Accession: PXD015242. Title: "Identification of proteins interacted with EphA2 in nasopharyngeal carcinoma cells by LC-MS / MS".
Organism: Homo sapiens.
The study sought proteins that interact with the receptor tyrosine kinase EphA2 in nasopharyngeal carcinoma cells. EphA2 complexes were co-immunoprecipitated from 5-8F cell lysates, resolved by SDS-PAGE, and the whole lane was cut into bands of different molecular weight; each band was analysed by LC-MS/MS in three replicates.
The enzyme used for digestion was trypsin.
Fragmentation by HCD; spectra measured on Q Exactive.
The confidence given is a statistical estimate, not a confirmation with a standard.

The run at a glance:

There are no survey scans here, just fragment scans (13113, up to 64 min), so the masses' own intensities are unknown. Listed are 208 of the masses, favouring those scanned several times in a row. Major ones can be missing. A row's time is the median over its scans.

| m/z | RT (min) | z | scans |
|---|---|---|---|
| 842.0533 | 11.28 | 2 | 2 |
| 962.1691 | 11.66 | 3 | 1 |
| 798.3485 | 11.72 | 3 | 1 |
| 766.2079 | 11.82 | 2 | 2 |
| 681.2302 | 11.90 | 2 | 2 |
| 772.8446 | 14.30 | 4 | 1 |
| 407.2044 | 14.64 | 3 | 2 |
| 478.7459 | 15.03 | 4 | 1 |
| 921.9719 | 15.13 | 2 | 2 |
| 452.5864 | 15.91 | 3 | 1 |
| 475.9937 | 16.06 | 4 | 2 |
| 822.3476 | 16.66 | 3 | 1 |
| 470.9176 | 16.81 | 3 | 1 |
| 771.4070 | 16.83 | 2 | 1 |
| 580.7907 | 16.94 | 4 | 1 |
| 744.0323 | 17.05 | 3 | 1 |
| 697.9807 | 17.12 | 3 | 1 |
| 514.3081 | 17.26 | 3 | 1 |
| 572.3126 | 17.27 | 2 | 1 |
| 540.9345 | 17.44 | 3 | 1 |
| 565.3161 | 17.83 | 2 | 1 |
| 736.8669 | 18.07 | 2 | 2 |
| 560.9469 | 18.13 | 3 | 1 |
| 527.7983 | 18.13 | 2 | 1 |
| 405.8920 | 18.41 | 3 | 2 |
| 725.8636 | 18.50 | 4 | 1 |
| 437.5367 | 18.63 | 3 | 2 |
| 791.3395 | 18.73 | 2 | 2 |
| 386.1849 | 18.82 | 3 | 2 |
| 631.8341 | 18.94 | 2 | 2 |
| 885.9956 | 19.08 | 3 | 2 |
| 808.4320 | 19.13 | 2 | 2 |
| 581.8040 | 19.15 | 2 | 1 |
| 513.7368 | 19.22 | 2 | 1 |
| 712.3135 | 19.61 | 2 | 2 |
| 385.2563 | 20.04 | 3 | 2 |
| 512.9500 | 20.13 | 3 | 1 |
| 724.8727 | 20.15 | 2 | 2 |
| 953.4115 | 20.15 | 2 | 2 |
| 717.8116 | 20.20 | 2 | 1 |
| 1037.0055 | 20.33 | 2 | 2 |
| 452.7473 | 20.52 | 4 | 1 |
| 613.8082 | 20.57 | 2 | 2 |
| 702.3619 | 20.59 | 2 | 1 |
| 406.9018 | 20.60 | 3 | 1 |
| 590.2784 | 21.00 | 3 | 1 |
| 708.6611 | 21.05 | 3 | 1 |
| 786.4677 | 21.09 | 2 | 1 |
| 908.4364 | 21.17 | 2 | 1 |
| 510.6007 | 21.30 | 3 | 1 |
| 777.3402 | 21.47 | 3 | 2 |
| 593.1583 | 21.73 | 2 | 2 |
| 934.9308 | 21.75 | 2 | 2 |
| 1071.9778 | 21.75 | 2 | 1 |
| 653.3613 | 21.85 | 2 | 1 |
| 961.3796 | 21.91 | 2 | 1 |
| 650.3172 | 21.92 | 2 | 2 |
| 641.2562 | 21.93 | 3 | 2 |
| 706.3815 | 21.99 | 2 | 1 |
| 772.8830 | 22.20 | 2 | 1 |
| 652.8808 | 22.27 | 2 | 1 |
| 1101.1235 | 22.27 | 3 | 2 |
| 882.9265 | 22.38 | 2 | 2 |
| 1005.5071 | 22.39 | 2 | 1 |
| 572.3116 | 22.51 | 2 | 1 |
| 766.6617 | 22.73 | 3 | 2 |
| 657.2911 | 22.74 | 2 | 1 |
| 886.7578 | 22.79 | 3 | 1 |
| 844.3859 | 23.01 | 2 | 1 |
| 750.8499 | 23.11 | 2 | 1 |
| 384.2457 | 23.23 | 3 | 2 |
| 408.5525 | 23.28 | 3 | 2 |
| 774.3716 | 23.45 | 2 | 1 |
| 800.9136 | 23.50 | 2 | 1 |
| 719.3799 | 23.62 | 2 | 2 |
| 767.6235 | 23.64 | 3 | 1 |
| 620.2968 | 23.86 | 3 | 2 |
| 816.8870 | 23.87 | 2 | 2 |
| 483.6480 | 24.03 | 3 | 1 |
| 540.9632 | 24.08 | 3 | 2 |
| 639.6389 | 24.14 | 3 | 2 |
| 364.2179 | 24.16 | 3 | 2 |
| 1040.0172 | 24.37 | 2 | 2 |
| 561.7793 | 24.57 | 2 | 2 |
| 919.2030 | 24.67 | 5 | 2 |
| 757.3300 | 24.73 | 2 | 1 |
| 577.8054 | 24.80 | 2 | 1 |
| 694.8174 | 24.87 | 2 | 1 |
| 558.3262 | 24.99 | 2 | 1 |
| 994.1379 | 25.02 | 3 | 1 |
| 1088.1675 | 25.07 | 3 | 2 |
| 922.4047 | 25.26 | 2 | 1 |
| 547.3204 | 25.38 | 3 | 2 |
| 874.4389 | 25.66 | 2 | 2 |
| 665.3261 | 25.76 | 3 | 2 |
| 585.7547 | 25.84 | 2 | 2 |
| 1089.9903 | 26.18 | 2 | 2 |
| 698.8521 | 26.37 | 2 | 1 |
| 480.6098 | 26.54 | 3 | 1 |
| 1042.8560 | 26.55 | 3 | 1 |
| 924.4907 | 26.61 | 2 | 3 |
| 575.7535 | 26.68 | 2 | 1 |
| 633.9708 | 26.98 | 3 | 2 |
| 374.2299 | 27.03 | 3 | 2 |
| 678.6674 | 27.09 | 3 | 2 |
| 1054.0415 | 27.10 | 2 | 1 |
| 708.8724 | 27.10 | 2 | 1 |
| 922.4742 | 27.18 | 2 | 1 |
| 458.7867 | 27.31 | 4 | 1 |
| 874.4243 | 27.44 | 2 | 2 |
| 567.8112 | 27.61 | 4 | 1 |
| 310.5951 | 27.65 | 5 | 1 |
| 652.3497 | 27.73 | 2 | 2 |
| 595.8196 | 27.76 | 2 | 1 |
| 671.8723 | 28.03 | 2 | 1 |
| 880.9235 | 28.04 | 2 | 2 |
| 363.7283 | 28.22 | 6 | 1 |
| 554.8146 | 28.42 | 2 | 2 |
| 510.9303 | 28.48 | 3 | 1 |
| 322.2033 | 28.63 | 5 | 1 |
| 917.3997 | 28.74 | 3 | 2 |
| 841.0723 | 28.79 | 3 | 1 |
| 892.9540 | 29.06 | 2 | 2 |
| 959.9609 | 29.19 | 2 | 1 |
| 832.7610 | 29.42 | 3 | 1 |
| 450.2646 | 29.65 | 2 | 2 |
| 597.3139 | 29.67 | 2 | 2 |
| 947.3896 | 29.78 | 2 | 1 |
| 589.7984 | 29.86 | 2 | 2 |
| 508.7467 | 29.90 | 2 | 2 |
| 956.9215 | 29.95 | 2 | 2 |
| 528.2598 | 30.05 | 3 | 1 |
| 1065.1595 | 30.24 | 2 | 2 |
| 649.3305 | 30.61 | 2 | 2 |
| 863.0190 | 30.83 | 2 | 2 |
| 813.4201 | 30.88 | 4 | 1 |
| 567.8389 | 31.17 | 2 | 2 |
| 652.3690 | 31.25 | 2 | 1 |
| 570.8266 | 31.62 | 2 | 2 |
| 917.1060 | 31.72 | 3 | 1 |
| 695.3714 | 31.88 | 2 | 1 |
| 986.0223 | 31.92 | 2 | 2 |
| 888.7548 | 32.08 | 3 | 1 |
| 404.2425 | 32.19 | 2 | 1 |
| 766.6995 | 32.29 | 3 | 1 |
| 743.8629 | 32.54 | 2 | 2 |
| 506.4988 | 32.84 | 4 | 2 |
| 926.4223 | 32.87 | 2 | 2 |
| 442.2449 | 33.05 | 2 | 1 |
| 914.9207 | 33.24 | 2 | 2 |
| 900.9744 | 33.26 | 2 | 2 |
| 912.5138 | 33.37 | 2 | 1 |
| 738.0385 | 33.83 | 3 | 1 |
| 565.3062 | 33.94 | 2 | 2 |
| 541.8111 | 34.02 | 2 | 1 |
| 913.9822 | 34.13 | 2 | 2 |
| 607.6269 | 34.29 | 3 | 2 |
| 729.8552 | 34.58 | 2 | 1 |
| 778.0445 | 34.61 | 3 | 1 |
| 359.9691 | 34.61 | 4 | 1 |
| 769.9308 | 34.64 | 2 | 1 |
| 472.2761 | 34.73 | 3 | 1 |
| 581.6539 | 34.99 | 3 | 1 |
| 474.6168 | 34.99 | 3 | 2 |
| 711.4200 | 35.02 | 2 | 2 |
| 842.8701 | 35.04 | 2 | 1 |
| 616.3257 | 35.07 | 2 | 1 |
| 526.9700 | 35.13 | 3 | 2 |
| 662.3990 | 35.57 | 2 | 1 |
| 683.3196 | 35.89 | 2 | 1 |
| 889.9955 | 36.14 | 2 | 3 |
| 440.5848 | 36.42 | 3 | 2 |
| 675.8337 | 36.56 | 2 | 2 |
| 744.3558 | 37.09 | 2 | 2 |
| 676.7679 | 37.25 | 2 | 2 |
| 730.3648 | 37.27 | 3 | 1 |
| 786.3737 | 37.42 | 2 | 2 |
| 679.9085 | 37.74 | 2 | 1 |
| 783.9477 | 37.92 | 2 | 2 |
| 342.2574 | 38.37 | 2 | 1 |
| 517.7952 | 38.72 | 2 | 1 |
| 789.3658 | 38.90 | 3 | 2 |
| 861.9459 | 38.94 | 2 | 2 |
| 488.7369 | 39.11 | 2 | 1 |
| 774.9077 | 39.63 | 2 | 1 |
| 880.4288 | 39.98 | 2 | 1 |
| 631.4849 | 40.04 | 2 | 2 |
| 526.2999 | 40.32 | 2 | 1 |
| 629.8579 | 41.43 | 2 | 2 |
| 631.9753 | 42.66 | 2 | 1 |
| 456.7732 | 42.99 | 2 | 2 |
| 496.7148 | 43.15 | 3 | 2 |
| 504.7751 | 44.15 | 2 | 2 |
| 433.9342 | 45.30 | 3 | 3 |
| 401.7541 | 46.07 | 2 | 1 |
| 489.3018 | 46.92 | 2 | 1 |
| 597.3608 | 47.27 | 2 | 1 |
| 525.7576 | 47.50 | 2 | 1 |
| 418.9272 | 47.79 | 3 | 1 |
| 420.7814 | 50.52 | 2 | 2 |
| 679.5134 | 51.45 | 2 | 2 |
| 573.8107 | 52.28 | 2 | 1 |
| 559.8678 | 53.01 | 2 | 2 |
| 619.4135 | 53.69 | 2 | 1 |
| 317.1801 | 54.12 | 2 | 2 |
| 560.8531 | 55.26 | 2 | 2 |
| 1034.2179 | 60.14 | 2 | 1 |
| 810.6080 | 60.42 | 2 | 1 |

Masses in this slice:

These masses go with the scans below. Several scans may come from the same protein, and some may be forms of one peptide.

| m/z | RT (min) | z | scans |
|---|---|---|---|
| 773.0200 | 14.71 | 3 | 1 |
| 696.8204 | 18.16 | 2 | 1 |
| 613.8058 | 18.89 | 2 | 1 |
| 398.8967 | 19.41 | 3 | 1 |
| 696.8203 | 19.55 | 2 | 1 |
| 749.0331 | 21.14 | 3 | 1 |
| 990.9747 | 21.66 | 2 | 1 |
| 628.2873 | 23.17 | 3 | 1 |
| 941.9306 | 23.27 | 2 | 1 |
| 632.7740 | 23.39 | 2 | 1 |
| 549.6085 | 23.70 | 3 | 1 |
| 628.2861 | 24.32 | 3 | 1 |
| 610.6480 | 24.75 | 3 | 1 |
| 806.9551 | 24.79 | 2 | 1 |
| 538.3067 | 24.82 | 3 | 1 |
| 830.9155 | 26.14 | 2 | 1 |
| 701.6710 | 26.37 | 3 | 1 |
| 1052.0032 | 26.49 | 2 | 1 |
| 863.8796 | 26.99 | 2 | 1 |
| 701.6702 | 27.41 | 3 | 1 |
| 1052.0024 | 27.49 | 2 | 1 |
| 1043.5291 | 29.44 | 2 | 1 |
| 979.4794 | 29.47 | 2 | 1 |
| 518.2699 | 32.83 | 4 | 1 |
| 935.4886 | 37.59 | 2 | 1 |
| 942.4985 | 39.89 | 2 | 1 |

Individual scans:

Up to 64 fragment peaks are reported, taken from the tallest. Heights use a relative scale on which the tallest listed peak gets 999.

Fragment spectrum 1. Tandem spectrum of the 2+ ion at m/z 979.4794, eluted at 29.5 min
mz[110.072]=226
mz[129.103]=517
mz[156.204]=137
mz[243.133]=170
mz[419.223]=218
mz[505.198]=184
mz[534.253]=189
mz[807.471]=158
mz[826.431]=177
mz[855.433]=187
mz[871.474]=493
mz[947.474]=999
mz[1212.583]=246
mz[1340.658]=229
Fragment matches: y4 (419.223) | y5 (534.253) | y8 (855.433) | y11 (1212.583) | y12 (1340.658) | b2 (243.133) | b4 (505.198) | y1-18 (129.103) | p-64(2+) (947.474) | Imm-H (110.072)
Match: LEM(+15.99)DLKDLEAHIDSANK
Confidence in the match: 90%
From: Myosin-9 (MYH9, P35579)

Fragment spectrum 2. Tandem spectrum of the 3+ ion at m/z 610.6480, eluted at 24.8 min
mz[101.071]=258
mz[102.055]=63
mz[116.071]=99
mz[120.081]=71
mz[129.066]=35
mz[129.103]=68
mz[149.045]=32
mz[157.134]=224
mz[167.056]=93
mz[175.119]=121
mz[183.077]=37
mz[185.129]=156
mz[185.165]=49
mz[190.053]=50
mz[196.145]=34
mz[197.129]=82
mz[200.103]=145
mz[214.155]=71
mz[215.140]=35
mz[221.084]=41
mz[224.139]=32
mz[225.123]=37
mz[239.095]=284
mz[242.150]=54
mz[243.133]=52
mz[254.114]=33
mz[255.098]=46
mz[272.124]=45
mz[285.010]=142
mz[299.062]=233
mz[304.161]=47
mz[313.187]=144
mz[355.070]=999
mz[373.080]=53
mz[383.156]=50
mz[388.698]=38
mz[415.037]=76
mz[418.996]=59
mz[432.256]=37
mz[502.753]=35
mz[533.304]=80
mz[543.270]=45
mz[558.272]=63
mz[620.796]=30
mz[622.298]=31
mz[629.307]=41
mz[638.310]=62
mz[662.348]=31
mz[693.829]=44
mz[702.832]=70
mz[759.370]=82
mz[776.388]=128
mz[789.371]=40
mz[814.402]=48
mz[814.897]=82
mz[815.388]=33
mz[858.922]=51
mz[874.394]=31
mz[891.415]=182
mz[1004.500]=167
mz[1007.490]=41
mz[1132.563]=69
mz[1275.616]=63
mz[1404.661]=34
Fragment matches: y1 (175.119) | y2 (304.161) | y3 (432.256) | y4 (533.304) | y5 (662.348) | y6 (776.388) | y6(2+) (388.698) | y7 (891.415) | y8 (1004.500) | y8(2+) (502.753) | y9 (1132.563) | y10 (1275.616) | y10(2+) (638.310) | y11 (1404.661) | y11(2+) (702.832) | y12(2+) (759.370) | y14(2+) (858.922) | b2 (185.129) | b3 (313.187) | y7-17 (874.394) | y9-17(2+) (558.272) | y10-18(2+) (629.307) | y11-18(2+) (693.829) | y13-18(2+) (814.402) | y13-17(2+) (814.897) | a2 (157.134) | Imm-Q (101.071) | Imm-E (102.055)
Match: IAQLEE(+14.02)QLDNETKER
Confidence in the match: 90%
From: Myosin-9 (MYH9, P35579)

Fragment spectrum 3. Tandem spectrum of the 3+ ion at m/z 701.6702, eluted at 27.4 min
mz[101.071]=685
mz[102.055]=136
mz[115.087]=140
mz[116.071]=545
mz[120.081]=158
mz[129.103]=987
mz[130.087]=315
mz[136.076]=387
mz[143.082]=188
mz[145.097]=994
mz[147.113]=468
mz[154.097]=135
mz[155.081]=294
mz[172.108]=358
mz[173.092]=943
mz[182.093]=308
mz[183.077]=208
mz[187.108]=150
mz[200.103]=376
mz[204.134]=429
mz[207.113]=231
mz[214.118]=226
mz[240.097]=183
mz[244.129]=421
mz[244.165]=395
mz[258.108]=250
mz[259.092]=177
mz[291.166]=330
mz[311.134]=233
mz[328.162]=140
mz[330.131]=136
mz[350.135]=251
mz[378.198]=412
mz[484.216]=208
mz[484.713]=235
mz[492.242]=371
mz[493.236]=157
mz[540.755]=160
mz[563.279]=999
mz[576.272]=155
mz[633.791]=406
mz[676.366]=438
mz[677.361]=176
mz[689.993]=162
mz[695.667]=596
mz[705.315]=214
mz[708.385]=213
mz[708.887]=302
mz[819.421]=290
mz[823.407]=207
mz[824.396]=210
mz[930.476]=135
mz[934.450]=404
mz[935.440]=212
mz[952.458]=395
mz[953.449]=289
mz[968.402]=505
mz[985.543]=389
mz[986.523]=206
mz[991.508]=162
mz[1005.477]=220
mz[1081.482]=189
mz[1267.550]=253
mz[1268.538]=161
Fragment matches: y1 (147.113) | y2 (204.134) | y3 (291.166) | y4 (378.198) | y5 (492.242) | y6 (563.279) | y7 (676.366) | y8 (819.421) | y9 (934.450) | y10 (1005.477) | y15(2+) (824.396) | y17(2+) (952.458) | b2 (200.103) | b3 (328.162) | y1-18 (129.103) | y1-17 (130.087) | y2-17 (187.108) | b2-18 (182.093) | b2-17 (183.077) | b3-17 (311.134) | b8-17 (968.402) | b8-18(2+) (484.216) | b8-17(2+) (484.713) | b9-17 (1081.482) | b9-18(2+) (540.755) | b10-18(2+) (576.272) | b11-17 (1267.550) | b11-18(2+) (633.791) | b12-18(2+) (705.315) | a1 (101.071) | a2 (172.108) | p-18(3+) (695.667) | internal-QE-18 (240.097) | internal-QE (258.108) | internal-DE(+14.02) (259.092) | internal-ADE(+14.02) (330.131) | Imm-E (102.055)
Match: QAQQERDELADE(+14.02)IANSSGK
Confidence in the match: 90%
From: Myosin-9 (MYH9, P35579)

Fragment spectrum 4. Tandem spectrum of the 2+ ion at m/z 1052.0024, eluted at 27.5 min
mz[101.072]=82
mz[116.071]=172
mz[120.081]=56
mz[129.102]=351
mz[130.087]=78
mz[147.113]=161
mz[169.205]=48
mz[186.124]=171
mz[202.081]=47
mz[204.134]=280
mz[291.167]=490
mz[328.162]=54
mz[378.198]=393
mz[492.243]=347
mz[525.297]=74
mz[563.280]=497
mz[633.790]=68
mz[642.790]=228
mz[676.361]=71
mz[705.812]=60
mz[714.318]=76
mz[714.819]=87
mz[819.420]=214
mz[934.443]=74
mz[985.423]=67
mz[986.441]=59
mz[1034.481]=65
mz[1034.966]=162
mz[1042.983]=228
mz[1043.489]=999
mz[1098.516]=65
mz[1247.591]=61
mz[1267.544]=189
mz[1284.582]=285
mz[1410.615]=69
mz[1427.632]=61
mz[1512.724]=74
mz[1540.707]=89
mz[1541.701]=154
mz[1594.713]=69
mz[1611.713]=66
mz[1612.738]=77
Same neutral mass as scan 3, at another charge and at about the same time. Shared peaks include scan 3's y2, y3, y4, y5, y6, y7, y8 and y9.
Fragment matches: y1 (147.113) | y2 (204.134) | y3 (291.167) | y4 (378.198) | y5 (492.243) | y6 (563.280) | y7 (676.361) | y8 (819.420) | y9 (934.443) | y12 (1247.591) | b3 (328.162) | b8 (985.423) | b9 (1098.516) | b11 (1284.582) | b11(2+) (642.790) | b12 (1427.632) | b12(2+) (714.318) | b13 (1540.707) | y1-18 (129.102) | y1-17 (130.087) | y2-18 (186.124) | b11-17 (1267.544) | b11-18(2+) (633.790) | b12-17 (1410.615) | b12-17(2+) (705.812) | b14-17 (1594.713) | a1 (101.072) | a13 (1512.724) | p-18(2+) (1042.983) | p-17(2+) (1043.489) | internal-NS (202.081) | b12(2+) 13C (714.819) | b13 13C (1541.701)
Match: QAQQERDELADE(+14.02)IANSSGK
Confidence in the match: 90%
From: Myosin-9 (MYH9, P35579)

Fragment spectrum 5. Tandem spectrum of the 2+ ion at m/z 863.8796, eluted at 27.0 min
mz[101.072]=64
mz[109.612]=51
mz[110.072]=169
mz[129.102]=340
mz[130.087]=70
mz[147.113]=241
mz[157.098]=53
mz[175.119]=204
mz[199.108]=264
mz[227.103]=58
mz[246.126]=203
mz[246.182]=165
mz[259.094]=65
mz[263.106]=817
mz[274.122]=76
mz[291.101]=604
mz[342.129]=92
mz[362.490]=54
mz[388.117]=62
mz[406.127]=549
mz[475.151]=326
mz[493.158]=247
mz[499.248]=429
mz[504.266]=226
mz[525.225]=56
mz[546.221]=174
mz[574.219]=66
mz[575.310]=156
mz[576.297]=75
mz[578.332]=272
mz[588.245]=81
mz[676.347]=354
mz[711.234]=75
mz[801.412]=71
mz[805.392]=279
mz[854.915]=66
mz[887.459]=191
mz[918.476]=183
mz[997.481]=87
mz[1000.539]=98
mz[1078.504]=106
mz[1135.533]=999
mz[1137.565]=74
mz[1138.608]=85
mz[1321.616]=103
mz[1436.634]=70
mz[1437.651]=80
Fragment matches: y1 (147.113) | y2 (246.182) | y4 (504.266) | y5 (575.310) | y6 (676.347) | y7 (805.392) | y8 (918.476) | y9 (1078.504) | y10 (1135.533) | y12 (1321.616) | y13 (1436.634) | b2 (291.101) | b3 (406.127) | b4 (493.158) | y1-18 (129.102) | y1-17 (130.087) | b2-64 (227.103) | b3-64 (342.129) | b3-18 (388.117) | b4-18 (475.151) | b5-18 (574.219) | a2 (263.106) | internal-VG (157.098) | internal-C(+57.02)L-28 (246.126) | internal-E(+14.02)D (259.094) | internal-C(+57.02)L (274.122)
Match: M(+15.99)E(+14.02)DSVGC(+57.02)LETAEEVK
Confidence in the match: 90%
From: Myosin-9 (MYH9, P35579)

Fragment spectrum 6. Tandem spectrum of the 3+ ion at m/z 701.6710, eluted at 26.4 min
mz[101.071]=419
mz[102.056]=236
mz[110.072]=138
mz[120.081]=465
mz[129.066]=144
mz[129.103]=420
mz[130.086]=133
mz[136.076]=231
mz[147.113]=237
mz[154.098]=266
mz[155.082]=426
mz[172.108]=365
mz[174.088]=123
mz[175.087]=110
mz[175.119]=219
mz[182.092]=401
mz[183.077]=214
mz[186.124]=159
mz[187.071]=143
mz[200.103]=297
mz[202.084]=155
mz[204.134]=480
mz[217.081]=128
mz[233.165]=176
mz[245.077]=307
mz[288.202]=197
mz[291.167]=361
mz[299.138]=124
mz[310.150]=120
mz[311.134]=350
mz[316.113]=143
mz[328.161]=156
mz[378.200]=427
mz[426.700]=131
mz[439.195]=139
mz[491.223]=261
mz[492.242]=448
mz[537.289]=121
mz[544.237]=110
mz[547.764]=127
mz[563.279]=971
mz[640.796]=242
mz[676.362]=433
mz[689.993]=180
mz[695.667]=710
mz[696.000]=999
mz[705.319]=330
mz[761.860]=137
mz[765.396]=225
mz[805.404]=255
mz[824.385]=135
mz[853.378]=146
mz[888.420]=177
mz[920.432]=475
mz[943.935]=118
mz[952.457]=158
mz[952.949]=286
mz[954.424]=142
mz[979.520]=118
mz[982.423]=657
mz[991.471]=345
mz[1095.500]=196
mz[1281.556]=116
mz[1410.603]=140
Fragment matches: y1 (147.113) | y2 (204.134) | y3 (291.167) | y4 (378.200) | y5 (492.242) | y6 (563.279) | y7 (676.362) | y8 (805.404) | y9 (920.432) | y10 (991.471) | y16(2+) (888.420) | y17(2+) (952.457) | b2 (200.103) | b3 (328.161) | y1-18 (129.103) | y1-17 (130.086) | y2-18 (186.124) | y17-17(2+) (943.935) | b2-18 (182.092) | b2-17 (183.077) | b3-18 (310.150) | b3-17 (311.134) | b4-17 (439.195) | b7-17 (853.378) | b7-18(2+) (426.700) | b8-17 (982.423) | b8-18(2+) (491.223) | b9-17 (1095.500) | b9-18(2+) (547.764) | b11-18(2+) (640.796) | b12-17 (1410.603) | b12-18(2+) (705.319) | b13-18(2+) (761.860) | a1 (101.071) | a2 (172.108) | p-18(3+) (695.667) | p-17(3+) (696.000) | internal-NS-28 (174.088) | internal-AD (187.071) | internal-NS (202.084) | internal-DE-28 (217.081) | internal-DE (245.077) | internal-ADE (316.113) | internal-E(+14.02)RDE (544.237) | Imm-E (102.056)
Match: QAQQE(+14.02)RDELADEIANSSGK
Confidence in the match: 50%
Close rivals: QAQQERD(+14.02)ELADEIANSSGK - 15%; QAQQERDE(+14.02)LADEIANSSGK - 10%; QAQQER(+14.02)DELADEIANSSGK - 10%
Localization is not certain.
From: Myosin-9 (MYH9, P35579)

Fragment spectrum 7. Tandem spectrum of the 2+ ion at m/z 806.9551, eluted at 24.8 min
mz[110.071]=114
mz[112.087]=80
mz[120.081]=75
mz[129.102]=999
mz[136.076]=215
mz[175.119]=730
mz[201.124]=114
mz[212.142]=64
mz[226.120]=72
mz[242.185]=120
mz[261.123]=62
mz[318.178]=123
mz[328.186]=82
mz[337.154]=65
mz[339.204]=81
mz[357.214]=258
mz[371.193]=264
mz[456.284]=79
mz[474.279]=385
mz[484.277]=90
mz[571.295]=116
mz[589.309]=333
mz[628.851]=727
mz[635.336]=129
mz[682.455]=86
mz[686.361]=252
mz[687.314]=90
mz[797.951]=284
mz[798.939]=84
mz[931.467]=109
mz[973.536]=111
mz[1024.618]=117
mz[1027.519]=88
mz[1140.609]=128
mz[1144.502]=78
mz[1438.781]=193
Fragment matches: y1 (175.119) | y3 (474.279) | y4 (589.309) | y7 (931.467) | y10(2+) (628.851) | y11(2+) (686.361) | b2 (242.185) | b3 (357.214) | b4 (456.284) | b6 (682.455) | b9 (1024.618) | b12 (1438.781) | y4-18 (571.295) | y5-17 (687.314) | y8-17 (1027.519) | y9-17 (1140.609) | b3-18 (339.204) | p-18(2+) (797.951) | internal-DVL (328.186) | Imm-R-17 (112.087)
Match: LKDVLLQVDDE(+14.02)RR
Confidence in the match: 70%
Close rivals: LKDVLLQVDDER(+14.02)R - 20%
Localization is not certain.
From: Myosin-9 (MYH9, P35579)

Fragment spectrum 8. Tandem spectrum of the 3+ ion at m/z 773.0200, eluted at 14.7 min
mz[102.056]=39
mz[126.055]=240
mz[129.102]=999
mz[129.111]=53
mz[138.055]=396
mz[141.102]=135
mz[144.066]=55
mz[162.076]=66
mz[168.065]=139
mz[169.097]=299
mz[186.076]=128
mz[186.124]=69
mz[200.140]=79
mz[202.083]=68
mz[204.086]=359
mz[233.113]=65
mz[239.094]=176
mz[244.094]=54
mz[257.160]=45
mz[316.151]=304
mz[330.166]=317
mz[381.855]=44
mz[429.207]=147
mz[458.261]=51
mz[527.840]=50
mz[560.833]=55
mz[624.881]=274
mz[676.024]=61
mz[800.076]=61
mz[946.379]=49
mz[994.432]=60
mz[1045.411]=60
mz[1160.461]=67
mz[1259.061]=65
Fragment matches: y1 (162.076) | y2 (233.113) | y3 (330.166) | y4 (458.261) | b2 (186.124) | b3 (257.160) | b5 (429.207) | b10 (946.379) | b12 (1160.461) | b21(2+) (994.432) | y1-18 (144.066) | b2-17 (169.097) | internal-AGD (244.094) | Imm-E (102.056)
Match: KGAGDGSDEEVDGKADGAEAKPAE(+14.02)
Confidence in the match: 40%
From: Myosin-9 (MYH9, P35579), if the peptide is right

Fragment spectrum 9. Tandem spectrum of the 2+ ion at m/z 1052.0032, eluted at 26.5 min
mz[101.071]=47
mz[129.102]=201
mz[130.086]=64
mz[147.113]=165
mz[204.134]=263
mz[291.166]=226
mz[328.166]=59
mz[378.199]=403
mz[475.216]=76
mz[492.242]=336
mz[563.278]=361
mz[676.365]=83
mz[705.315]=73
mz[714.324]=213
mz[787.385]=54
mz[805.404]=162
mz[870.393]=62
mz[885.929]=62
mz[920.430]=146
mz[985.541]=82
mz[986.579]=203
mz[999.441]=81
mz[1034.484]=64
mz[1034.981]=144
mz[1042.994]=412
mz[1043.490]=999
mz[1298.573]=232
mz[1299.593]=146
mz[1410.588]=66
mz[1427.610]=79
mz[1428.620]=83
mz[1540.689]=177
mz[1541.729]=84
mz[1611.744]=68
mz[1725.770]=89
Fragment matches: y1 (147.113) | y2 (204.134) | y3 (291.166) | y4 (378.199) | y5 (492.242) | y6 (563.278) | y7 (676.365) | y8 (805.404) | y9 (920.430) | b3 (328.166) | b7 (870.393) | b8 (999.441) | b11 (1298.573) | b12(2+) (714.324) | b14 (1611.744) | b15 (1725.770) | y1-18 (129.102) | y1-17 (130.086) | y5-17 (475.216) | y8-18 (787.385) | b12-17 (1410.588) | b12-18(2+) (705.315) | a1 (101.071) | p-18(2+) (1042.994) | p-17(2+) (1043.490)
Match: QAQQE(+14.02)RDELADEIANSSGK
Confidence in the match: 45%
Close rivals: QAQQERDE(+14.02)LADEIANSSGK - 20%; QAQQERD(+14.02)ELADEIANSSGK - 15%; QAQQER(+14.02)DELADEIANSSGK - 10%
Localization is not certain.
From: Myosin-9 (MYH9, P35579)

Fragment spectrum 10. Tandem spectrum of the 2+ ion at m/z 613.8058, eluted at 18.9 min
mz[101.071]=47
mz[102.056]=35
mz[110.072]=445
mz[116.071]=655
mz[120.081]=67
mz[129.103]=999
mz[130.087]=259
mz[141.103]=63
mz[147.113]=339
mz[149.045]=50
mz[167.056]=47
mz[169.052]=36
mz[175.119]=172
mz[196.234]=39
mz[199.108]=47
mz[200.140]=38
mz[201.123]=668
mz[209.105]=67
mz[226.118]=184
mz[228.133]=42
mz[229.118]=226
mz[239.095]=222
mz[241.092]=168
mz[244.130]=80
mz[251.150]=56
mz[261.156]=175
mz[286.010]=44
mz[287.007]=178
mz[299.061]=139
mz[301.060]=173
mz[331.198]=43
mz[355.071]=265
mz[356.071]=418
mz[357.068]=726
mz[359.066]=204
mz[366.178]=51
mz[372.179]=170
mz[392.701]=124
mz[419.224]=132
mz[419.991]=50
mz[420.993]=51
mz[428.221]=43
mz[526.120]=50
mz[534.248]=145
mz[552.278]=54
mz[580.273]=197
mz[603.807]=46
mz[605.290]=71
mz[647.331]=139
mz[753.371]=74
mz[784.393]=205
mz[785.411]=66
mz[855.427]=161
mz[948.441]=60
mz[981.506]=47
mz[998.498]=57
Against scan 1, the neutral mass is about 731.35 Da lighter. Recurring here: scan 1's y4, y5 and y8.
Fragment matches: y1 (147.113) | y2 (261.156) | y4 (419.224) | y5 (534.248) | y6 (647.331) | y7 (784.393) | y7(2+) (392.701) | y8 (855.427) | y8(2+) (428.221) | y9 (998.498) | b2 (229.118) | b3 (372.179) | b5 (580.273) | y1-18 (129.103) | y1-17 (130.087) | y2-17 (244.130) | b9-18 (948.441) | a2 (201.123) | a5 (552.278) | p-17(2+) (605.290) | internal-HID (366.178) | Imm-H (110.072)
Match: DLE(+14.02)AHIDSANK
Confidence in the match: 90%
From: Myosin-9 (MYH9, P35579)

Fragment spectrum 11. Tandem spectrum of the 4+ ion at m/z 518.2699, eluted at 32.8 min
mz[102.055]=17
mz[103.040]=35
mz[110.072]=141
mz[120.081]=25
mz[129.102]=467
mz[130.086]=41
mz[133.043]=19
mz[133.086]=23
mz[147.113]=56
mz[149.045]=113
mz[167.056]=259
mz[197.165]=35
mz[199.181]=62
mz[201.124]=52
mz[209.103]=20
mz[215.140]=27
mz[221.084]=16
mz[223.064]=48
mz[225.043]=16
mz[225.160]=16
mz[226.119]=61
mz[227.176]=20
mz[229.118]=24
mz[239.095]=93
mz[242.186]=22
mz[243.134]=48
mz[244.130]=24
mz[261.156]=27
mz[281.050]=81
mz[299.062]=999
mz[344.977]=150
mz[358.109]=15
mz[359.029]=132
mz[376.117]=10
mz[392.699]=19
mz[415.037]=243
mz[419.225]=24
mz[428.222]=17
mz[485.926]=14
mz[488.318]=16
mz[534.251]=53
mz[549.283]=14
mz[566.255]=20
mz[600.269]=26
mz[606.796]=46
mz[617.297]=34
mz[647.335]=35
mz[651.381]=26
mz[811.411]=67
Compared with scan 1, this peptide measures about 112.11 Da heavier. Shared peaks include scan 1's y4 and y5. Moved by the same mass: scan 1's b4 to 617.297 (b5 here).
Fragment matches: y1 (147.113) | y2 (261.156) | y4 (419.225) | y5 (534.251) | y6 (647.335) | y7(2+) (392.699) | y8(2+) (428.222) | y10(2+) (549.283) | y11(2+) (606.796) | b2 (242.186) | b5 (617.297) | y1-18 (129.102) | y1-17 (130.086) | y2-17 (244.130) | b2-17 (225.160) | b5-17 (600.269) | Imm-E (102.055) | Imm-H (110.072)
Match: KLEMDLKDLEAHIDSANK
Confidence in the match: 99%
From: Myosin-9 (MYH9, P35579)

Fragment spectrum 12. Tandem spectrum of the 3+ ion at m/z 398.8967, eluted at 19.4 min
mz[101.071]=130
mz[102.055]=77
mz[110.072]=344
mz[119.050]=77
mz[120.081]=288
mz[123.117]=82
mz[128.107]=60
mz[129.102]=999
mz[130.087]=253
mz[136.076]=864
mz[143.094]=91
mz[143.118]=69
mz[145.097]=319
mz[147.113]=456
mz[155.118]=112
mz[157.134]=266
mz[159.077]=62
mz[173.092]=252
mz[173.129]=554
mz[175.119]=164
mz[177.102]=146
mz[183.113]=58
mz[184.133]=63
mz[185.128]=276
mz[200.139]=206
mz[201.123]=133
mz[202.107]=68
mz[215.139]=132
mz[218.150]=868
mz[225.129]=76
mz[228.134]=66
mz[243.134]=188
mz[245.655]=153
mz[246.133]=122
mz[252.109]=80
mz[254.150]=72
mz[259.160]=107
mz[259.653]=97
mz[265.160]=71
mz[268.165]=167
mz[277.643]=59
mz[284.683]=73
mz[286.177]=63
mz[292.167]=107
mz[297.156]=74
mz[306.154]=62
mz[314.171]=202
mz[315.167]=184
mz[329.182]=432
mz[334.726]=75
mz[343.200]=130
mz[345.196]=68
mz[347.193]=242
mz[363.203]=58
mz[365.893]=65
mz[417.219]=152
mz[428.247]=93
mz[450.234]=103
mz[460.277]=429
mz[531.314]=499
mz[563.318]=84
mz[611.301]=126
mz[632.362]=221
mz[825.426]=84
Fragment matches: y1 (147.113) | y2 (218.150) | y3 (347.193) | y4 (460.277) | y5 (531.314) | y6 (632.362) | b2 (292.167) | b3 (363.203) | b4 (450.234) | b5 (563.318) | y1-18 (129.102) | y1-17 (130.087) | y2-18 (200.139) | y2-17 (201.123) | y3-18 (329.182) | b3-18 (345.196) | internal-ITA-18 (268.165) | internal-ITA (286.177) | internal-ALE (314.171) | Imm-E (102.055) | Imm-Y (136.076)
Match: YKASITALEAK
Confidence in the match: 99%
From: Myosin-9 (MYH9, P35579)

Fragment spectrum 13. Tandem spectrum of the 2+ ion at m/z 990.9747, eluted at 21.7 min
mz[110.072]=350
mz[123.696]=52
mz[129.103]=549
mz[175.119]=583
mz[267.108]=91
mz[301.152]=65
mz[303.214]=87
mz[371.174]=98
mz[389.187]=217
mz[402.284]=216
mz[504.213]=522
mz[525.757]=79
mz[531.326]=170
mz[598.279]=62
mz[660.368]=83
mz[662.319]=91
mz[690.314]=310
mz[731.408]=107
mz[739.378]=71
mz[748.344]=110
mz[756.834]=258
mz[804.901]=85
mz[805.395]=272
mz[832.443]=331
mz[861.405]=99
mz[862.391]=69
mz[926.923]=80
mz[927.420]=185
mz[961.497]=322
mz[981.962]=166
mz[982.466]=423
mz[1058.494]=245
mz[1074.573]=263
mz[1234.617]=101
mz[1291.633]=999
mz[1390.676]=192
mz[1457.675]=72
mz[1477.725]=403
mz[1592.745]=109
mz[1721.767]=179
Fragment matches: y1 (175.119) | y2 (303.214) | y3 (402.284) | y4 (531.326) | y5 (660.368) | y6 (731.408) | y7 (832.443) | y8 (961.497) | y9 (1074.573) | y10 (1234.617) | y11 (1291.633) | y12 (1390.676) | y13 (1477.725) | y13(2+) (739.378) | y14 (1592.745) | y15(2+) (861.405) | y16(2+) (926.923) | b3 (389.187) | b4 (504.213) | b6 (690.314) | b3-18 (371.174) | a6 (662.319) | p-18(2+) (981.962) | p-17(2+) (982.466)
Match: KMEDSVGC(+57.02)LETAEEVKR
Confidence in the match: 99%
From: Myosin-9 (MYH9, P35579)

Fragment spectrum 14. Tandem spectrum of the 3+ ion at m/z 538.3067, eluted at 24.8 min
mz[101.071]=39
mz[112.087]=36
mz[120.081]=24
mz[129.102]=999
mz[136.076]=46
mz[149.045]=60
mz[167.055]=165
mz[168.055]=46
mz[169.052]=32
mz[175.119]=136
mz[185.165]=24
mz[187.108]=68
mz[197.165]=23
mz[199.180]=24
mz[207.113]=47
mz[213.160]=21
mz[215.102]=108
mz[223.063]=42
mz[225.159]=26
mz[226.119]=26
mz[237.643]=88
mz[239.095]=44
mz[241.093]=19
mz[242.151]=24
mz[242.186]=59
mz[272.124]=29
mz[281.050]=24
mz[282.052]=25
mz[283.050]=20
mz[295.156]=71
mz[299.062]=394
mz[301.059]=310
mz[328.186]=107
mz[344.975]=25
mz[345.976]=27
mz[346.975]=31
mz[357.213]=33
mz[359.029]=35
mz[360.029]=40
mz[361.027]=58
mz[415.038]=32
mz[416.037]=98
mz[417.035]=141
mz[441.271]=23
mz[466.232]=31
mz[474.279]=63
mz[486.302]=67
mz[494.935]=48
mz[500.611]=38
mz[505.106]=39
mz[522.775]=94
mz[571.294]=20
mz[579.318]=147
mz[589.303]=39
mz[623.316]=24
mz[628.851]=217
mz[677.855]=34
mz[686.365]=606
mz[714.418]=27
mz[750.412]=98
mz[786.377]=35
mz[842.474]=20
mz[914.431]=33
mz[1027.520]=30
Fragment matches: y1 (175.119) | y3 (474.279) | y3(2+) (237.643) | y4 (589.303) | y4(2+) (295.156) | y7(2+) (466.232) | y8(2+) (522.775) | y9(2+) (579.318) | y10(2+) (628.851) | y11(2+) (686.365) | y12(2+) (750.412) | y12(3+) (500.611) | b2 (242.186) | b3 (357.213) | y4-18 (571.294) | y6-17 (786.377) | y7-17 (914.431) | y8-17 (1027.520) | y11-17(2+) (677.855) | b2-17 (225.159) | internal-DVL (328.186) | internal-DVLL (441.271) | Imm-Q (101.071) | Imm-R-17 (112.087)
Match: LKDVLLQVDDE(+14.02)RR
Confidence in the match: 70%
Close rivals: LKDVLLQVDDER(+14.02)R - 20%
Localization is not certain.
From: Myosin-9 (MYH9, P35579)

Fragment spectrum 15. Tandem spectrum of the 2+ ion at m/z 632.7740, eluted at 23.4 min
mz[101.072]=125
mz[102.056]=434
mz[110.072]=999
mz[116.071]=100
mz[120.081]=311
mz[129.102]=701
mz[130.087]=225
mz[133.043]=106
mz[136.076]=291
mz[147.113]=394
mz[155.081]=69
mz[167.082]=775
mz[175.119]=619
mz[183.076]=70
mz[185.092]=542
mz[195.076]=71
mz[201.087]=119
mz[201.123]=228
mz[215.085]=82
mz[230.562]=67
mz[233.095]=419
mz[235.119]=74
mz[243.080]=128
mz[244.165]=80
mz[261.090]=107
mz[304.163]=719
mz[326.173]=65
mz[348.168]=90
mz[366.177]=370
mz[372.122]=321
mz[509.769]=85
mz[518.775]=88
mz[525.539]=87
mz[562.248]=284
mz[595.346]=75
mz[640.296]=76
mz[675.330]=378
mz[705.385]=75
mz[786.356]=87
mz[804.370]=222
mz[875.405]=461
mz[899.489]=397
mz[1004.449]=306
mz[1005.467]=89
Fragment matches: y1 (175.119) | y2 (304.163) | y4 (562.248) | y5 (675.330) | y6 (804.370) | y7 (875.405) | y8 (1004.449) | b2 (261.090) | y6-18 (786.356) | b2-18 (243.080) | b3-18 (372.122) | a1 (102.056) | a2 (233.095)
Match: EMEAELE(+14.02)DER
Confidence in the match: 65%
Close rivals: EMEAELED(+14.02)ER - 25%
Localization is not certain.
From: Myosin-9 (MYH9, P35579)

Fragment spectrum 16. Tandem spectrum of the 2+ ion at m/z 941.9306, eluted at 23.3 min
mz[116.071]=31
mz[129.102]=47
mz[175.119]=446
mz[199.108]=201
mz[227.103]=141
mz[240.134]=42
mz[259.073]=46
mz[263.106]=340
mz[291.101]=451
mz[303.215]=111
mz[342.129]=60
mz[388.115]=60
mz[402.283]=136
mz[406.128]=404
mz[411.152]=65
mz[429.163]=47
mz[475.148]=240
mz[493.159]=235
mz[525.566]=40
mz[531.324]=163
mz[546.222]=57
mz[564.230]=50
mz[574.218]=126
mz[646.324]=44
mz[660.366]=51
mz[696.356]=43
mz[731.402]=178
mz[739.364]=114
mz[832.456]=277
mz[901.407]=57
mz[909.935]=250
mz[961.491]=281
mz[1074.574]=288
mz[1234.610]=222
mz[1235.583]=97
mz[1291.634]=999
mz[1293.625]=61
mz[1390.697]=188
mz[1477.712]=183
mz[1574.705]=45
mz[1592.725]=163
Relative to scan 5, the neutral mass is about 156.10 Da heavier. Shared peaks include that scan's b2, b3 and b4. Moved by the same mass: scan 5's y1 to 303.215 (y2 here), y2 to 402.283 (y3 here), y4 to 660.366 (y5 here), y5 to 731.402 (y6 here), y6 to 832.456 (y7 here).
Fragment matches: y1 (175.119) | y2 (303.215) | y3 (402.283) | y4 (531.324) | y5 (660.366) | y6 (731.402) | y7 (832.456) | y8 (961.491) | y9 (1074.574) | y10 (1234.610) | y11 (1291.634) | y11(2+) (646.324) | y12 (1390.697) | y13 (1477.712) | y13(2+) (739.364) | b2 (291.101) | b3 (406.128) | b4 (493.159) | b2-64 (227.103) | b3-64 (342.129) | b3-18 (388.115) | b4-64 (429.163) | b4-18 (475.148) | b5-18 (574.218) | a2 (263.106) | p-64(2+) (909.935)
Match: M(+15.99)E(+14.02)DSVGC(+57.02)LETAEEVKR
Confidence in the match: 90%
From: Myosin-9 (MYH9, P35579)

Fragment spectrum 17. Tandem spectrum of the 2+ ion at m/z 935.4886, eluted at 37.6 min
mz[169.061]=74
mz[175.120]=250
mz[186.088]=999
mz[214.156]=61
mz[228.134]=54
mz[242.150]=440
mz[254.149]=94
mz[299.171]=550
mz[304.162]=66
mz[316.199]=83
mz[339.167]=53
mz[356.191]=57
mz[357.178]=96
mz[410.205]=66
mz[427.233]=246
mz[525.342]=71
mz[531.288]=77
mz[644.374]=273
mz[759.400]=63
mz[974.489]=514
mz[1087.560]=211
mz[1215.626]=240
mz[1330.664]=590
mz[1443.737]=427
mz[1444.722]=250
Fragment matches: y1 (175.120) | y2 (304.162) | y4 (531.288) | y5 (644.374) | y6 (759.400) | y8 (974.489) | y9 (1087.560) | y10 (1215.626) | y11 (1330.664) | y12 (1443.737) | b2 (186.088) | b3 (299.171) | b4 (427.233) | b2-17 (169.061) | b4-17 (410.205) | internal-LQ-28 (214.156) | internal-NL (228.134) | internal-LQ (242.150) | internal-NLQ (356.191) | internal-QID (357.178)
Match: ANLQIDQINTDLNLER
Confidence in the match: 99%
From: Myosin-9 (MYH9, P35579)

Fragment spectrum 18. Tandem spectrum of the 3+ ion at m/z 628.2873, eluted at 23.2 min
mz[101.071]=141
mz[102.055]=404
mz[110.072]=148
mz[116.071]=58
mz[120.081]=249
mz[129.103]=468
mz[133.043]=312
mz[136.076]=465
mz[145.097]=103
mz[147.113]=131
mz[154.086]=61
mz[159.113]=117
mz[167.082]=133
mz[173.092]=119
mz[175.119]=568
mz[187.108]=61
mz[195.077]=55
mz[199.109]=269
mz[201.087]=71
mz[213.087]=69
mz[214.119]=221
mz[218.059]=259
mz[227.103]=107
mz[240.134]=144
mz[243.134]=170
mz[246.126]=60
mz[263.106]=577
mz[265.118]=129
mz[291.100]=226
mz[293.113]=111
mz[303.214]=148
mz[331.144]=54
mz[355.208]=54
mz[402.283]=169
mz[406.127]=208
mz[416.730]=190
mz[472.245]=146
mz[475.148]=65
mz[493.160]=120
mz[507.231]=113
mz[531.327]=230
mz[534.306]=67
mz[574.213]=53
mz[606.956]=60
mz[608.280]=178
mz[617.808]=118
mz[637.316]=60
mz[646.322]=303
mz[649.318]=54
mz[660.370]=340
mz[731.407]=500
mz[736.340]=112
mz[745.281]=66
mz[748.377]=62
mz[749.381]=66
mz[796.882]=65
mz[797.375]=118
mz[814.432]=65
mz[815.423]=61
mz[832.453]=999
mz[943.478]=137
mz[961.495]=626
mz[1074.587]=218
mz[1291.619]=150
The same neutral mass as scan 16, at another charge and at about the same time. Shared peaks include scan 16's y4, y5, y6, y7, y8, y9, y11 and y11(2+).
Fragment matches: y1 (175.119) | y2 (303.214) | y3 (402.283) | y4 (531.327) | y5 (660.370) | y6 (731.407) | y7 (832.453) | y7(2+) (416.730) | y8 (961.495) | y9 (1074.587) | y10(2+) (617.808) | y11 (1291.619) | y11(2+) (646.322) | y14(2+) (796.882) | b2 (291.100) | b3 (406.127) | b4 (493.160) | y7-17 (815.423) | y8-18 (943.478) | y8-18(2+) (472.245) | y11-18(2+) (637.316) | b2-64 (227.103) | b4-18 (475.148) | b5-18 (574.213) | b7-64 (745.281) | a2 (263.106) | p-64(3+) (606.956) | internal-TA-28 (145.097) | internal-SV-28 (159.113) | internal-TA (173.092) | internal-SV (187.108) | internal-AE (201.087) | internal-GC(+57.02) (218.059) | internal-LE (243.134) | internal-GC(+57.02)L (331.144) | Imm-E (102.055) | Imm-C(cam) (133.043)
Match: M(+15.99)E(+14.02)DSVGC(+57.02)LETAEEVKR
Confidence in the match: 90%
From: Myosin-9 (MYH9, P35579)

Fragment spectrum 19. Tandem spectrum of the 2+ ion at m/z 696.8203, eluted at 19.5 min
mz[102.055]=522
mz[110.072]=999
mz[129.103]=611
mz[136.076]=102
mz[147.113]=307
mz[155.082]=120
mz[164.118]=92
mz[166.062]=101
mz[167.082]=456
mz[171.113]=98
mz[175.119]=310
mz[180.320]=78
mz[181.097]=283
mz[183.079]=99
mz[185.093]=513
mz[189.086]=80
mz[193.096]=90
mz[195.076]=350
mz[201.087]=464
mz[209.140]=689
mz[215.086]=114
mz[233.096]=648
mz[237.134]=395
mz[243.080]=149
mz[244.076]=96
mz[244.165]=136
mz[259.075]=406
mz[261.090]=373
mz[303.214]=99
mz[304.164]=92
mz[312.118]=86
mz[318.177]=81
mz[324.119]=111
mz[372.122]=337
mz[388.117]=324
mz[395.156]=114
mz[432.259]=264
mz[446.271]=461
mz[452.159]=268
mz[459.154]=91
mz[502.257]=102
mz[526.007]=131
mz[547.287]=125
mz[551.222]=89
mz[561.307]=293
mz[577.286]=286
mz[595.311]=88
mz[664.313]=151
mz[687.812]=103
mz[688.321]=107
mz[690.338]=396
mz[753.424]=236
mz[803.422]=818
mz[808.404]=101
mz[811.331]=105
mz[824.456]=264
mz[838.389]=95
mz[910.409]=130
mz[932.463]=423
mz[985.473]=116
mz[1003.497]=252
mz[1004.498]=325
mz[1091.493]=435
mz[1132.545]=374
Fragment matches: y1 (147.113) | y2 (303.214) | y3 (446.271) | y4 (561.307) | y5 (690.338) | y6 (803.422) | y7 (932.463) | y8 (1003.497) | y8(2+) (502.257) | y9 (1132.545) | b2 (261.090) | y1-18 (129.103) | b2-18 (243.080) | b3-18 (372.122) | a1 (102.055) | a2 (233.096) | p-18(2+) (687.812)
Match: EMEAELEDE(+14.02)RK
Confidence in the match: 55%
Close rivals: EMEAELE(+14.02)DERK - 25%; EMEAELED(+14.02)ERK - 5%
Localization is not certain.
From: Myosin-9 (MYH9, P35579)

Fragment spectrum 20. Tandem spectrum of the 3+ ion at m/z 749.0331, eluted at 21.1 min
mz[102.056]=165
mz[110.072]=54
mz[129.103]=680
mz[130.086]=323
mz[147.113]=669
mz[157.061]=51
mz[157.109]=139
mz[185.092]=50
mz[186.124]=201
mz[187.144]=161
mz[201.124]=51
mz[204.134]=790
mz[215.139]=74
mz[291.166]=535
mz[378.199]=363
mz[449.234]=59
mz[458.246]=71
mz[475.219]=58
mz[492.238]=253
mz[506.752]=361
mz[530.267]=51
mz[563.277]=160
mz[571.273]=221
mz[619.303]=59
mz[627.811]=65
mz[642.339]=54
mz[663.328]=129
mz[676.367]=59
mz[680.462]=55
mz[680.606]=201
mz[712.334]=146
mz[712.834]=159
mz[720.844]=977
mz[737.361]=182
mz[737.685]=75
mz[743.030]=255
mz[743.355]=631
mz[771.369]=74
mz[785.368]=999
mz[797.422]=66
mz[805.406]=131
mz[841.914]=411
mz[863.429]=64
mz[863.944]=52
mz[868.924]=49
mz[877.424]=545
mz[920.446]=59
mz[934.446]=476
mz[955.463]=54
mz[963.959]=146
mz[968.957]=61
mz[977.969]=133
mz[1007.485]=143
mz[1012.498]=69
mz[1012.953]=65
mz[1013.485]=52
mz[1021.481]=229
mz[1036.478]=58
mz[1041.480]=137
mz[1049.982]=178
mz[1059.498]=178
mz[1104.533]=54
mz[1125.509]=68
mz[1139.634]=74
Relative to scan 4, the neutral mass is about 142.09 Da heavier. Recurring here: that scan's y1, y2, y3, y4, y5, y6 and y7. Shifted by that mass, divided by the ion's charge: that scan's b12(2+) to 785.368 (b13(2+) here).
Fragment matches: y1 (147.113) | y2 (204.134) | y3 (291.166) | y4 (378.199) | y5 (492.238) | y6 (563.277) | y7 (676.367) | y8 (805.406) | y9 (920.446) | y11 (1104.533) | b7(2+) (449.234) | b8 (1012.498) | b8(2+) (506.752) | b9(2+) (571.273) | b10(2+) (627.811) | b11(2+) (663.328) | b12(2+) (720.844) | b13(2+) (785.368) | b14(2+) (841.914) | b15(2+) (877.424) | b16(2+) (934.446) | b17(2+) (977.969) | b18(2+) (1021.481) | b19(2+) (1049.982) | y1-18 (129.103) | y1-17 (130.086) | y2-18 (186.124) | y5-17 (475.219) | y19-17(2+) (1036.478) | b10-17(2+) (619.303) | b12-17(2+) (712.334) | b15-17(2+) (868.924) | b17-18(2+) (968.957) | b18-17(2+) (1012.953) | b19-17(2+) (1041.480) | p-18(3+) (743.030) | p-17(3+) (743.355) | Imm-E (102.056) | b12-17(2+) 13C (712.834)
Match: RQAQQERDELADEIANSSGK
Confidence in the match: 99%
From: Myosin-9 (MYH9, P35579)

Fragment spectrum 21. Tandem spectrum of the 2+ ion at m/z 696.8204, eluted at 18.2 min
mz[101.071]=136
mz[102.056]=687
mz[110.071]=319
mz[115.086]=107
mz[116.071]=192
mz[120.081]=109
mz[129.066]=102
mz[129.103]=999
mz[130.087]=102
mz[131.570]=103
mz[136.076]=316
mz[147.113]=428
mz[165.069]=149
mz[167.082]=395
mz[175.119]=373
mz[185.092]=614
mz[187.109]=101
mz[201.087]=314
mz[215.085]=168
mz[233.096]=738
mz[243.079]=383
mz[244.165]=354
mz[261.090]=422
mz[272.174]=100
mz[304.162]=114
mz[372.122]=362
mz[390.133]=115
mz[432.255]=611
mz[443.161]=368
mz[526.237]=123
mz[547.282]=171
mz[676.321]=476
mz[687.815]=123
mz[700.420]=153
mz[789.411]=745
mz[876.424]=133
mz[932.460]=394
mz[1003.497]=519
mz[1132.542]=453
Fragment matches: y1 (147.113) | y3 (432.255) | y4 (547.282) | y5 (676.321) | y6 (789.411) | y7 (932.460) | y8 (1003.497) | y9 (1132.542) | b2 (261.090) | b3 (390.133) | y1-18 (129.103) | y1-17 (130.087) | b2-18 (243.079) | b3-18 (372.122) | b4-18 (443.161) | a1 (102.056) | a2 (233.096) | p-18(2+) (687.815) | internal-EA (201.087)
Match: EMEAE(+14.02)LEDERK
Confidence in the match: 90%
From: Myosin-9 (MYH9, P35579)

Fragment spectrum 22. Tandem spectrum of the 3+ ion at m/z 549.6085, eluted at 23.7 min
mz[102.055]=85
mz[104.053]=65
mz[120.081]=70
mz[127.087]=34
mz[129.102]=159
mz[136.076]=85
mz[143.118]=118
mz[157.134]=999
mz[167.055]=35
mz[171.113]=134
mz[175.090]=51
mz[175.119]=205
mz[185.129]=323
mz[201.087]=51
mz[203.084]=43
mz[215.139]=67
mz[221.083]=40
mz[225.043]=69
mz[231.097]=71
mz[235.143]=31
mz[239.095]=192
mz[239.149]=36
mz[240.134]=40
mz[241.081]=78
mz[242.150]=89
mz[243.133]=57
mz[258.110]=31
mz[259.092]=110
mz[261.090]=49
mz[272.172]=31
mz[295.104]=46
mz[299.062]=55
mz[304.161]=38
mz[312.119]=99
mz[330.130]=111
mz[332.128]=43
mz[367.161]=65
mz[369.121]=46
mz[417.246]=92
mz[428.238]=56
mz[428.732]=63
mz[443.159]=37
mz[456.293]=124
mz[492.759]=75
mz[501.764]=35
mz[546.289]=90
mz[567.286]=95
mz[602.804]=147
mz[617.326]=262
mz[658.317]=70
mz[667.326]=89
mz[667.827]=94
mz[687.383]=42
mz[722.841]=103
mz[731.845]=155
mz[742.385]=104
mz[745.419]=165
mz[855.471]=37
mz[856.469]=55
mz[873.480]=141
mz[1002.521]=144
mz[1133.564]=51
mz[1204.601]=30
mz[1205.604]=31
Fragment matches: y1 (175.119) | y2 (304.161) | y3 (417.246) | y4 (546.289) | y5 (617.326) | y6 (745.419) | y7 (873.480) | y8 (1002.521) | y8(2+) (501.764) | y9 (1133.564) | y9(2+) (567.286) | y10 (1204.601) | y10(2+) (602.804) | y11(2+) (667.326) | y12(2+) (731.845) | b2 (185.129) | y7-18 (855.471) | y7-18(2+) (428.238) | y7-17(2+) (428.732) | y8-18(2+) (492.759) | y11-18(2+) (658.317) | y12-18(2+) (722.841) | a2 (157.134) | internal-AM-28 (175.090) | internal-EA (201.087) | internal-AM (203.084) | internal-LE-28 (215.139) | internal-EE-28 (231.097) | internal-EE-18 (241.081) | internal-LE (243.133) | internal-EQ (258.110) | internal-EE (259.092) | internal-ME (261.090) | internal-EEA-18 (312.119) | internal-EEA (330.130) | internal-EAM (332.128) | Imm-E (102.055) | Imm-M (104.053) | y11(2+) 13C (667.827) | y10 13C (1205.604)
Match: ALEEAMEQKAELER
Confidence in the match: 99%
From: Myosin-9 (MYH9, P35579)

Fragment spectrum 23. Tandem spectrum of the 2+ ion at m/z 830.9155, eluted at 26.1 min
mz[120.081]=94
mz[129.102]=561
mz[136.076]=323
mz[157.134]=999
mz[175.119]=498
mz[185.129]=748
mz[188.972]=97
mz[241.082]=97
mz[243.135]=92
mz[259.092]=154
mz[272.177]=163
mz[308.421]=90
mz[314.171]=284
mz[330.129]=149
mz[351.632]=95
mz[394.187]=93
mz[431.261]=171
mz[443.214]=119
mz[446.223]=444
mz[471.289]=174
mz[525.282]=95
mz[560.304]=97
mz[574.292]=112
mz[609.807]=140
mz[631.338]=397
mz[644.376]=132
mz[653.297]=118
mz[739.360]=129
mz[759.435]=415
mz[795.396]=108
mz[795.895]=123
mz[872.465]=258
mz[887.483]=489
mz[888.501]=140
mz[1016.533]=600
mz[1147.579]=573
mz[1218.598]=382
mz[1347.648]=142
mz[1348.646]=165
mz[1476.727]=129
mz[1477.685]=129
Against scan 22, the neutral mass is about 14.01 Da heavier. The peaks in common include scan 22's b2 and y1. Moved by the same mass: that scan's y3 to 431.261, y4 to 560.304, y5 to 631.338, y6 to 759.435, y7 to 887.483.
Fragment matches: y1 (175.119) | y3 (431.261) | y4 (560.304) | y5 (631.338) | y6 (759.435) | y7 (887.483) | y8 (1016.533) | y9 (1147.579) | y9(2+) (574.292) | y10 (1218.598) | y10(2+) (609.807) | y11 (1347.648) | y13(2+) (795.396) | b2 (185.129) | b3 (314.171) | b4 (443.214) | a2 (157.134) | internal-EE-18 (241.082) | internal-LE (243.135) | internal-EE (259.092) | internal-EEA (330.129) | y13(2+) 13C (795.895) | y11 13C (1348.646)
Match: ALEEAMEQKAELE(+14.02)R
Confidence in the match: 85%
From: Myosin-9 (MYH9, P35579)

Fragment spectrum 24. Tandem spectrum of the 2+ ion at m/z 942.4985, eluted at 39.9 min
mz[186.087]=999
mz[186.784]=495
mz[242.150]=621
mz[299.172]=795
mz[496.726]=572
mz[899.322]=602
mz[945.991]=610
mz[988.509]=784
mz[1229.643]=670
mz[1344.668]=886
Fragment matches: none made
Match: no reliable match

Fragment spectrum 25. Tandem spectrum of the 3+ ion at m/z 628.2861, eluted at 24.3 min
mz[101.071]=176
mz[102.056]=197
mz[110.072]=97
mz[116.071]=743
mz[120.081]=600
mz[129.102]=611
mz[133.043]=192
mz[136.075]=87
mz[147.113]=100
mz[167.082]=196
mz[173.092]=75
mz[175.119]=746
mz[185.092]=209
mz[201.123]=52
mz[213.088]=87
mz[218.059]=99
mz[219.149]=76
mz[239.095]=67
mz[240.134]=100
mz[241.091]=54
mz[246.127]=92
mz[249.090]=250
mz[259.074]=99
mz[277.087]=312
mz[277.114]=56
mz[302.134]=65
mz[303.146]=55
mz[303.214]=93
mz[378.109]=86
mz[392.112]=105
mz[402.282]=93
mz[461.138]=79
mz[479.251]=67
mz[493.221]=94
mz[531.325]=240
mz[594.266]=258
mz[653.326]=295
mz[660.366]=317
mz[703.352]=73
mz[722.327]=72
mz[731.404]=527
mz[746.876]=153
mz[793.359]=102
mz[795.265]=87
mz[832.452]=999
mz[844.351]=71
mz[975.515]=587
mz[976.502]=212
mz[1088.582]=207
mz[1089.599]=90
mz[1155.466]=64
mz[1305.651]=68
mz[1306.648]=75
Same precursor as scan 18. A modification may sit on another residue here, which would move the fragments between the two sites. The peaks in common include scan 18's y1, y2, y3, y4, y5, y6 and y7.
Fragment matches: y1 (175.119) | y2 (303.214) | y3 (402.282) | y4 (531.325) | y5 (660.366) | y6 (731.404) | y7 (832.452) | y8 (975.515) | y11 (1305.651) | y11(2+) (653.326) | b2 (277.087) | b3 (392.112) | b7 (795.265) | y8-18(2+) (479.251) | b2-64 (213.088) | b2-18 (259.074) | b4-18 (461.138) | b8-64 (844.351) | a2 (249.090) | internal-TA (173.092) | internal-GC(+57.02) (218.059) | internal-DSV (302.134) | Imm-E (102.056) | Imm-C(cam) (133.043) | y11 13C (1306.648)
Match: M(+15.99)EDSVGC(+57.02)LE(+14.02)TAEEVKR
Confidence in the match: 90%
From: Myosin-9 (MYH9, P35579)

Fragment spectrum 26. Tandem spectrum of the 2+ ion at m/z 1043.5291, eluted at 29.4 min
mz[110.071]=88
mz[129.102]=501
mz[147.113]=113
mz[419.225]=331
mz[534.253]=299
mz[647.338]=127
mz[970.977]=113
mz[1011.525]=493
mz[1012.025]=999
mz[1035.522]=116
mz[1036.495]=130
Relative to scan 11, the neutral mass is about 15.99 Da heavier. Recurring here: that scan's y1, y4, y5 and y6.
Fragment matches: y1 (147.113) | y4 (419.225) | y5 (534.253) | y6 (647.338) | y1-18 (129.102) | y17-17(2+) (970.977) | p-64(2+) (1011.525) | Imm-H (110.071) | p-64(2+) 13C (1012.025)
Match: KLEM(+15.99)DLKDLEAHIDSANK
Confidence in the match: 60%
From: Myosin-9 (MYH9, P35579), if the peptide is right

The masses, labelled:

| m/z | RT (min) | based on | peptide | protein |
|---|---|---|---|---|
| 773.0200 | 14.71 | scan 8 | KGAGDGSDEEVDGKADGAEAKPAE(+14.02) (only a guess) | MYH9, if the peptide is right |
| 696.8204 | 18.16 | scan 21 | EMEAE(+14.02)LEDERK | MYH9 |
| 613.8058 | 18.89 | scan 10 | DLE(+14.02)AHIDSANK | MYH9 |
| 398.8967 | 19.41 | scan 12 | YKASITALEAK | MYH9 |
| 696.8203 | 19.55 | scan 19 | EMEAELEDE(+14.02)RK (site uncertain) | MYH9 |
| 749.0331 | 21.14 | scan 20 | RQAQQERDELADEIANSSGK | MYH9 |
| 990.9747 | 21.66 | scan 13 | KMEDSVGC(+57.02)LETAEEVKR | MYH9 |
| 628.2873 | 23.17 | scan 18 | M(+15.99)E(+14.02)DSVGC(+57.02)LETAEEVKR | MYH9 |
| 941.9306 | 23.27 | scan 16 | M(+15.99)E(+14.02)DSVGC(+57.02)LETAEEVKR | MYH9 |
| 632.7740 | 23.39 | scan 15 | EMEAELE(+14.02)DER (site uncertain) | MYH9 |
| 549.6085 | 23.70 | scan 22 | ALEEAMEQKAELER | MYH9 |
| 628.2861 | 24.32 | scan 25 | M(+15.99)EDSVGC(+57.02)LE(+14.02)TAEEVKR | MYH9 |
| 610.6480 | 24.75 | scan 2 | IAQLEE(+14.02)QLDNETKER | MYH9 |
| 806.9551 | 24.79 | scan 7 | LKDVLLQVDDE(+14.02)RR (site uncertain) | MYH9 |
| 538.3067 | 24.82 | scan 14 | LKDVLLQVDDE(+14.02)RR (site uncertain) | MYH9 |
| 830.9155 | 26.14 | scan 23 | ALEEAMEQKAELE(+14.02)R | MYH9 |
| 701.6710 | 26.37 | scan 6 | QAQQE(+14.02)RDELADEIANSSGK (site uncertain) | MYH9 |
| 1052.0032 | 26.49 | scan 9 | QAQQE(+14.02)RDELADEIANSSGK (site uncertain) | MYH9 |
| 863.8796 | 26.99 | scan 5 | M(+15.99)E(+14.02)DSVGC(+57.02)LETAEEVK | MYH9 |
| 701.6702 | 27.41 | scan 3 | QAQQERDELADE(+14.02)IANSSGK | MYH9 |
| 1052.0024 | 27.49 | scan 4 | QAQQERDELADE(+14.02)IANSSGK | MYH9 |
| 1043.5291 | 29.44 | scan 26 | KLEM(+15.99)DLKDLEAHIDSANK (uncertain) | MYH9, if the peptide is right |
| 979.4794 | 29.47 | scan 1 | LEM(+15.99)DLKDLEAHIDSANK | MYH9 |
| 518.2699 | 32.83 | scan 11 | KLEMDLKDLEAHIDSANK | MYH9 |
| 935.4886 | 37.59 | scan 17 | ANLQIDQINTDLNLER | MYH9 |
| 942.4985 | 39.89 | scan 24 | no label | - |

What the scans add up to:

- Scans 1, 2, 3, 4, 5, 6, 7, 9, 10, 11, 12, 13, 14, 15, 16, 17, 18, 19, 20, 21, 22, 23 and 25: 15 peptides of Myosin-9 (MYH9, P35579). These scans cover residues 1372-1388, 1484-1497, 1593-1603, 1614-1631, 1697-1716, 1755-1770, 1805-1830 and 1844-1856 of its 1960 residues. Scans 8 and 26 may belong here too.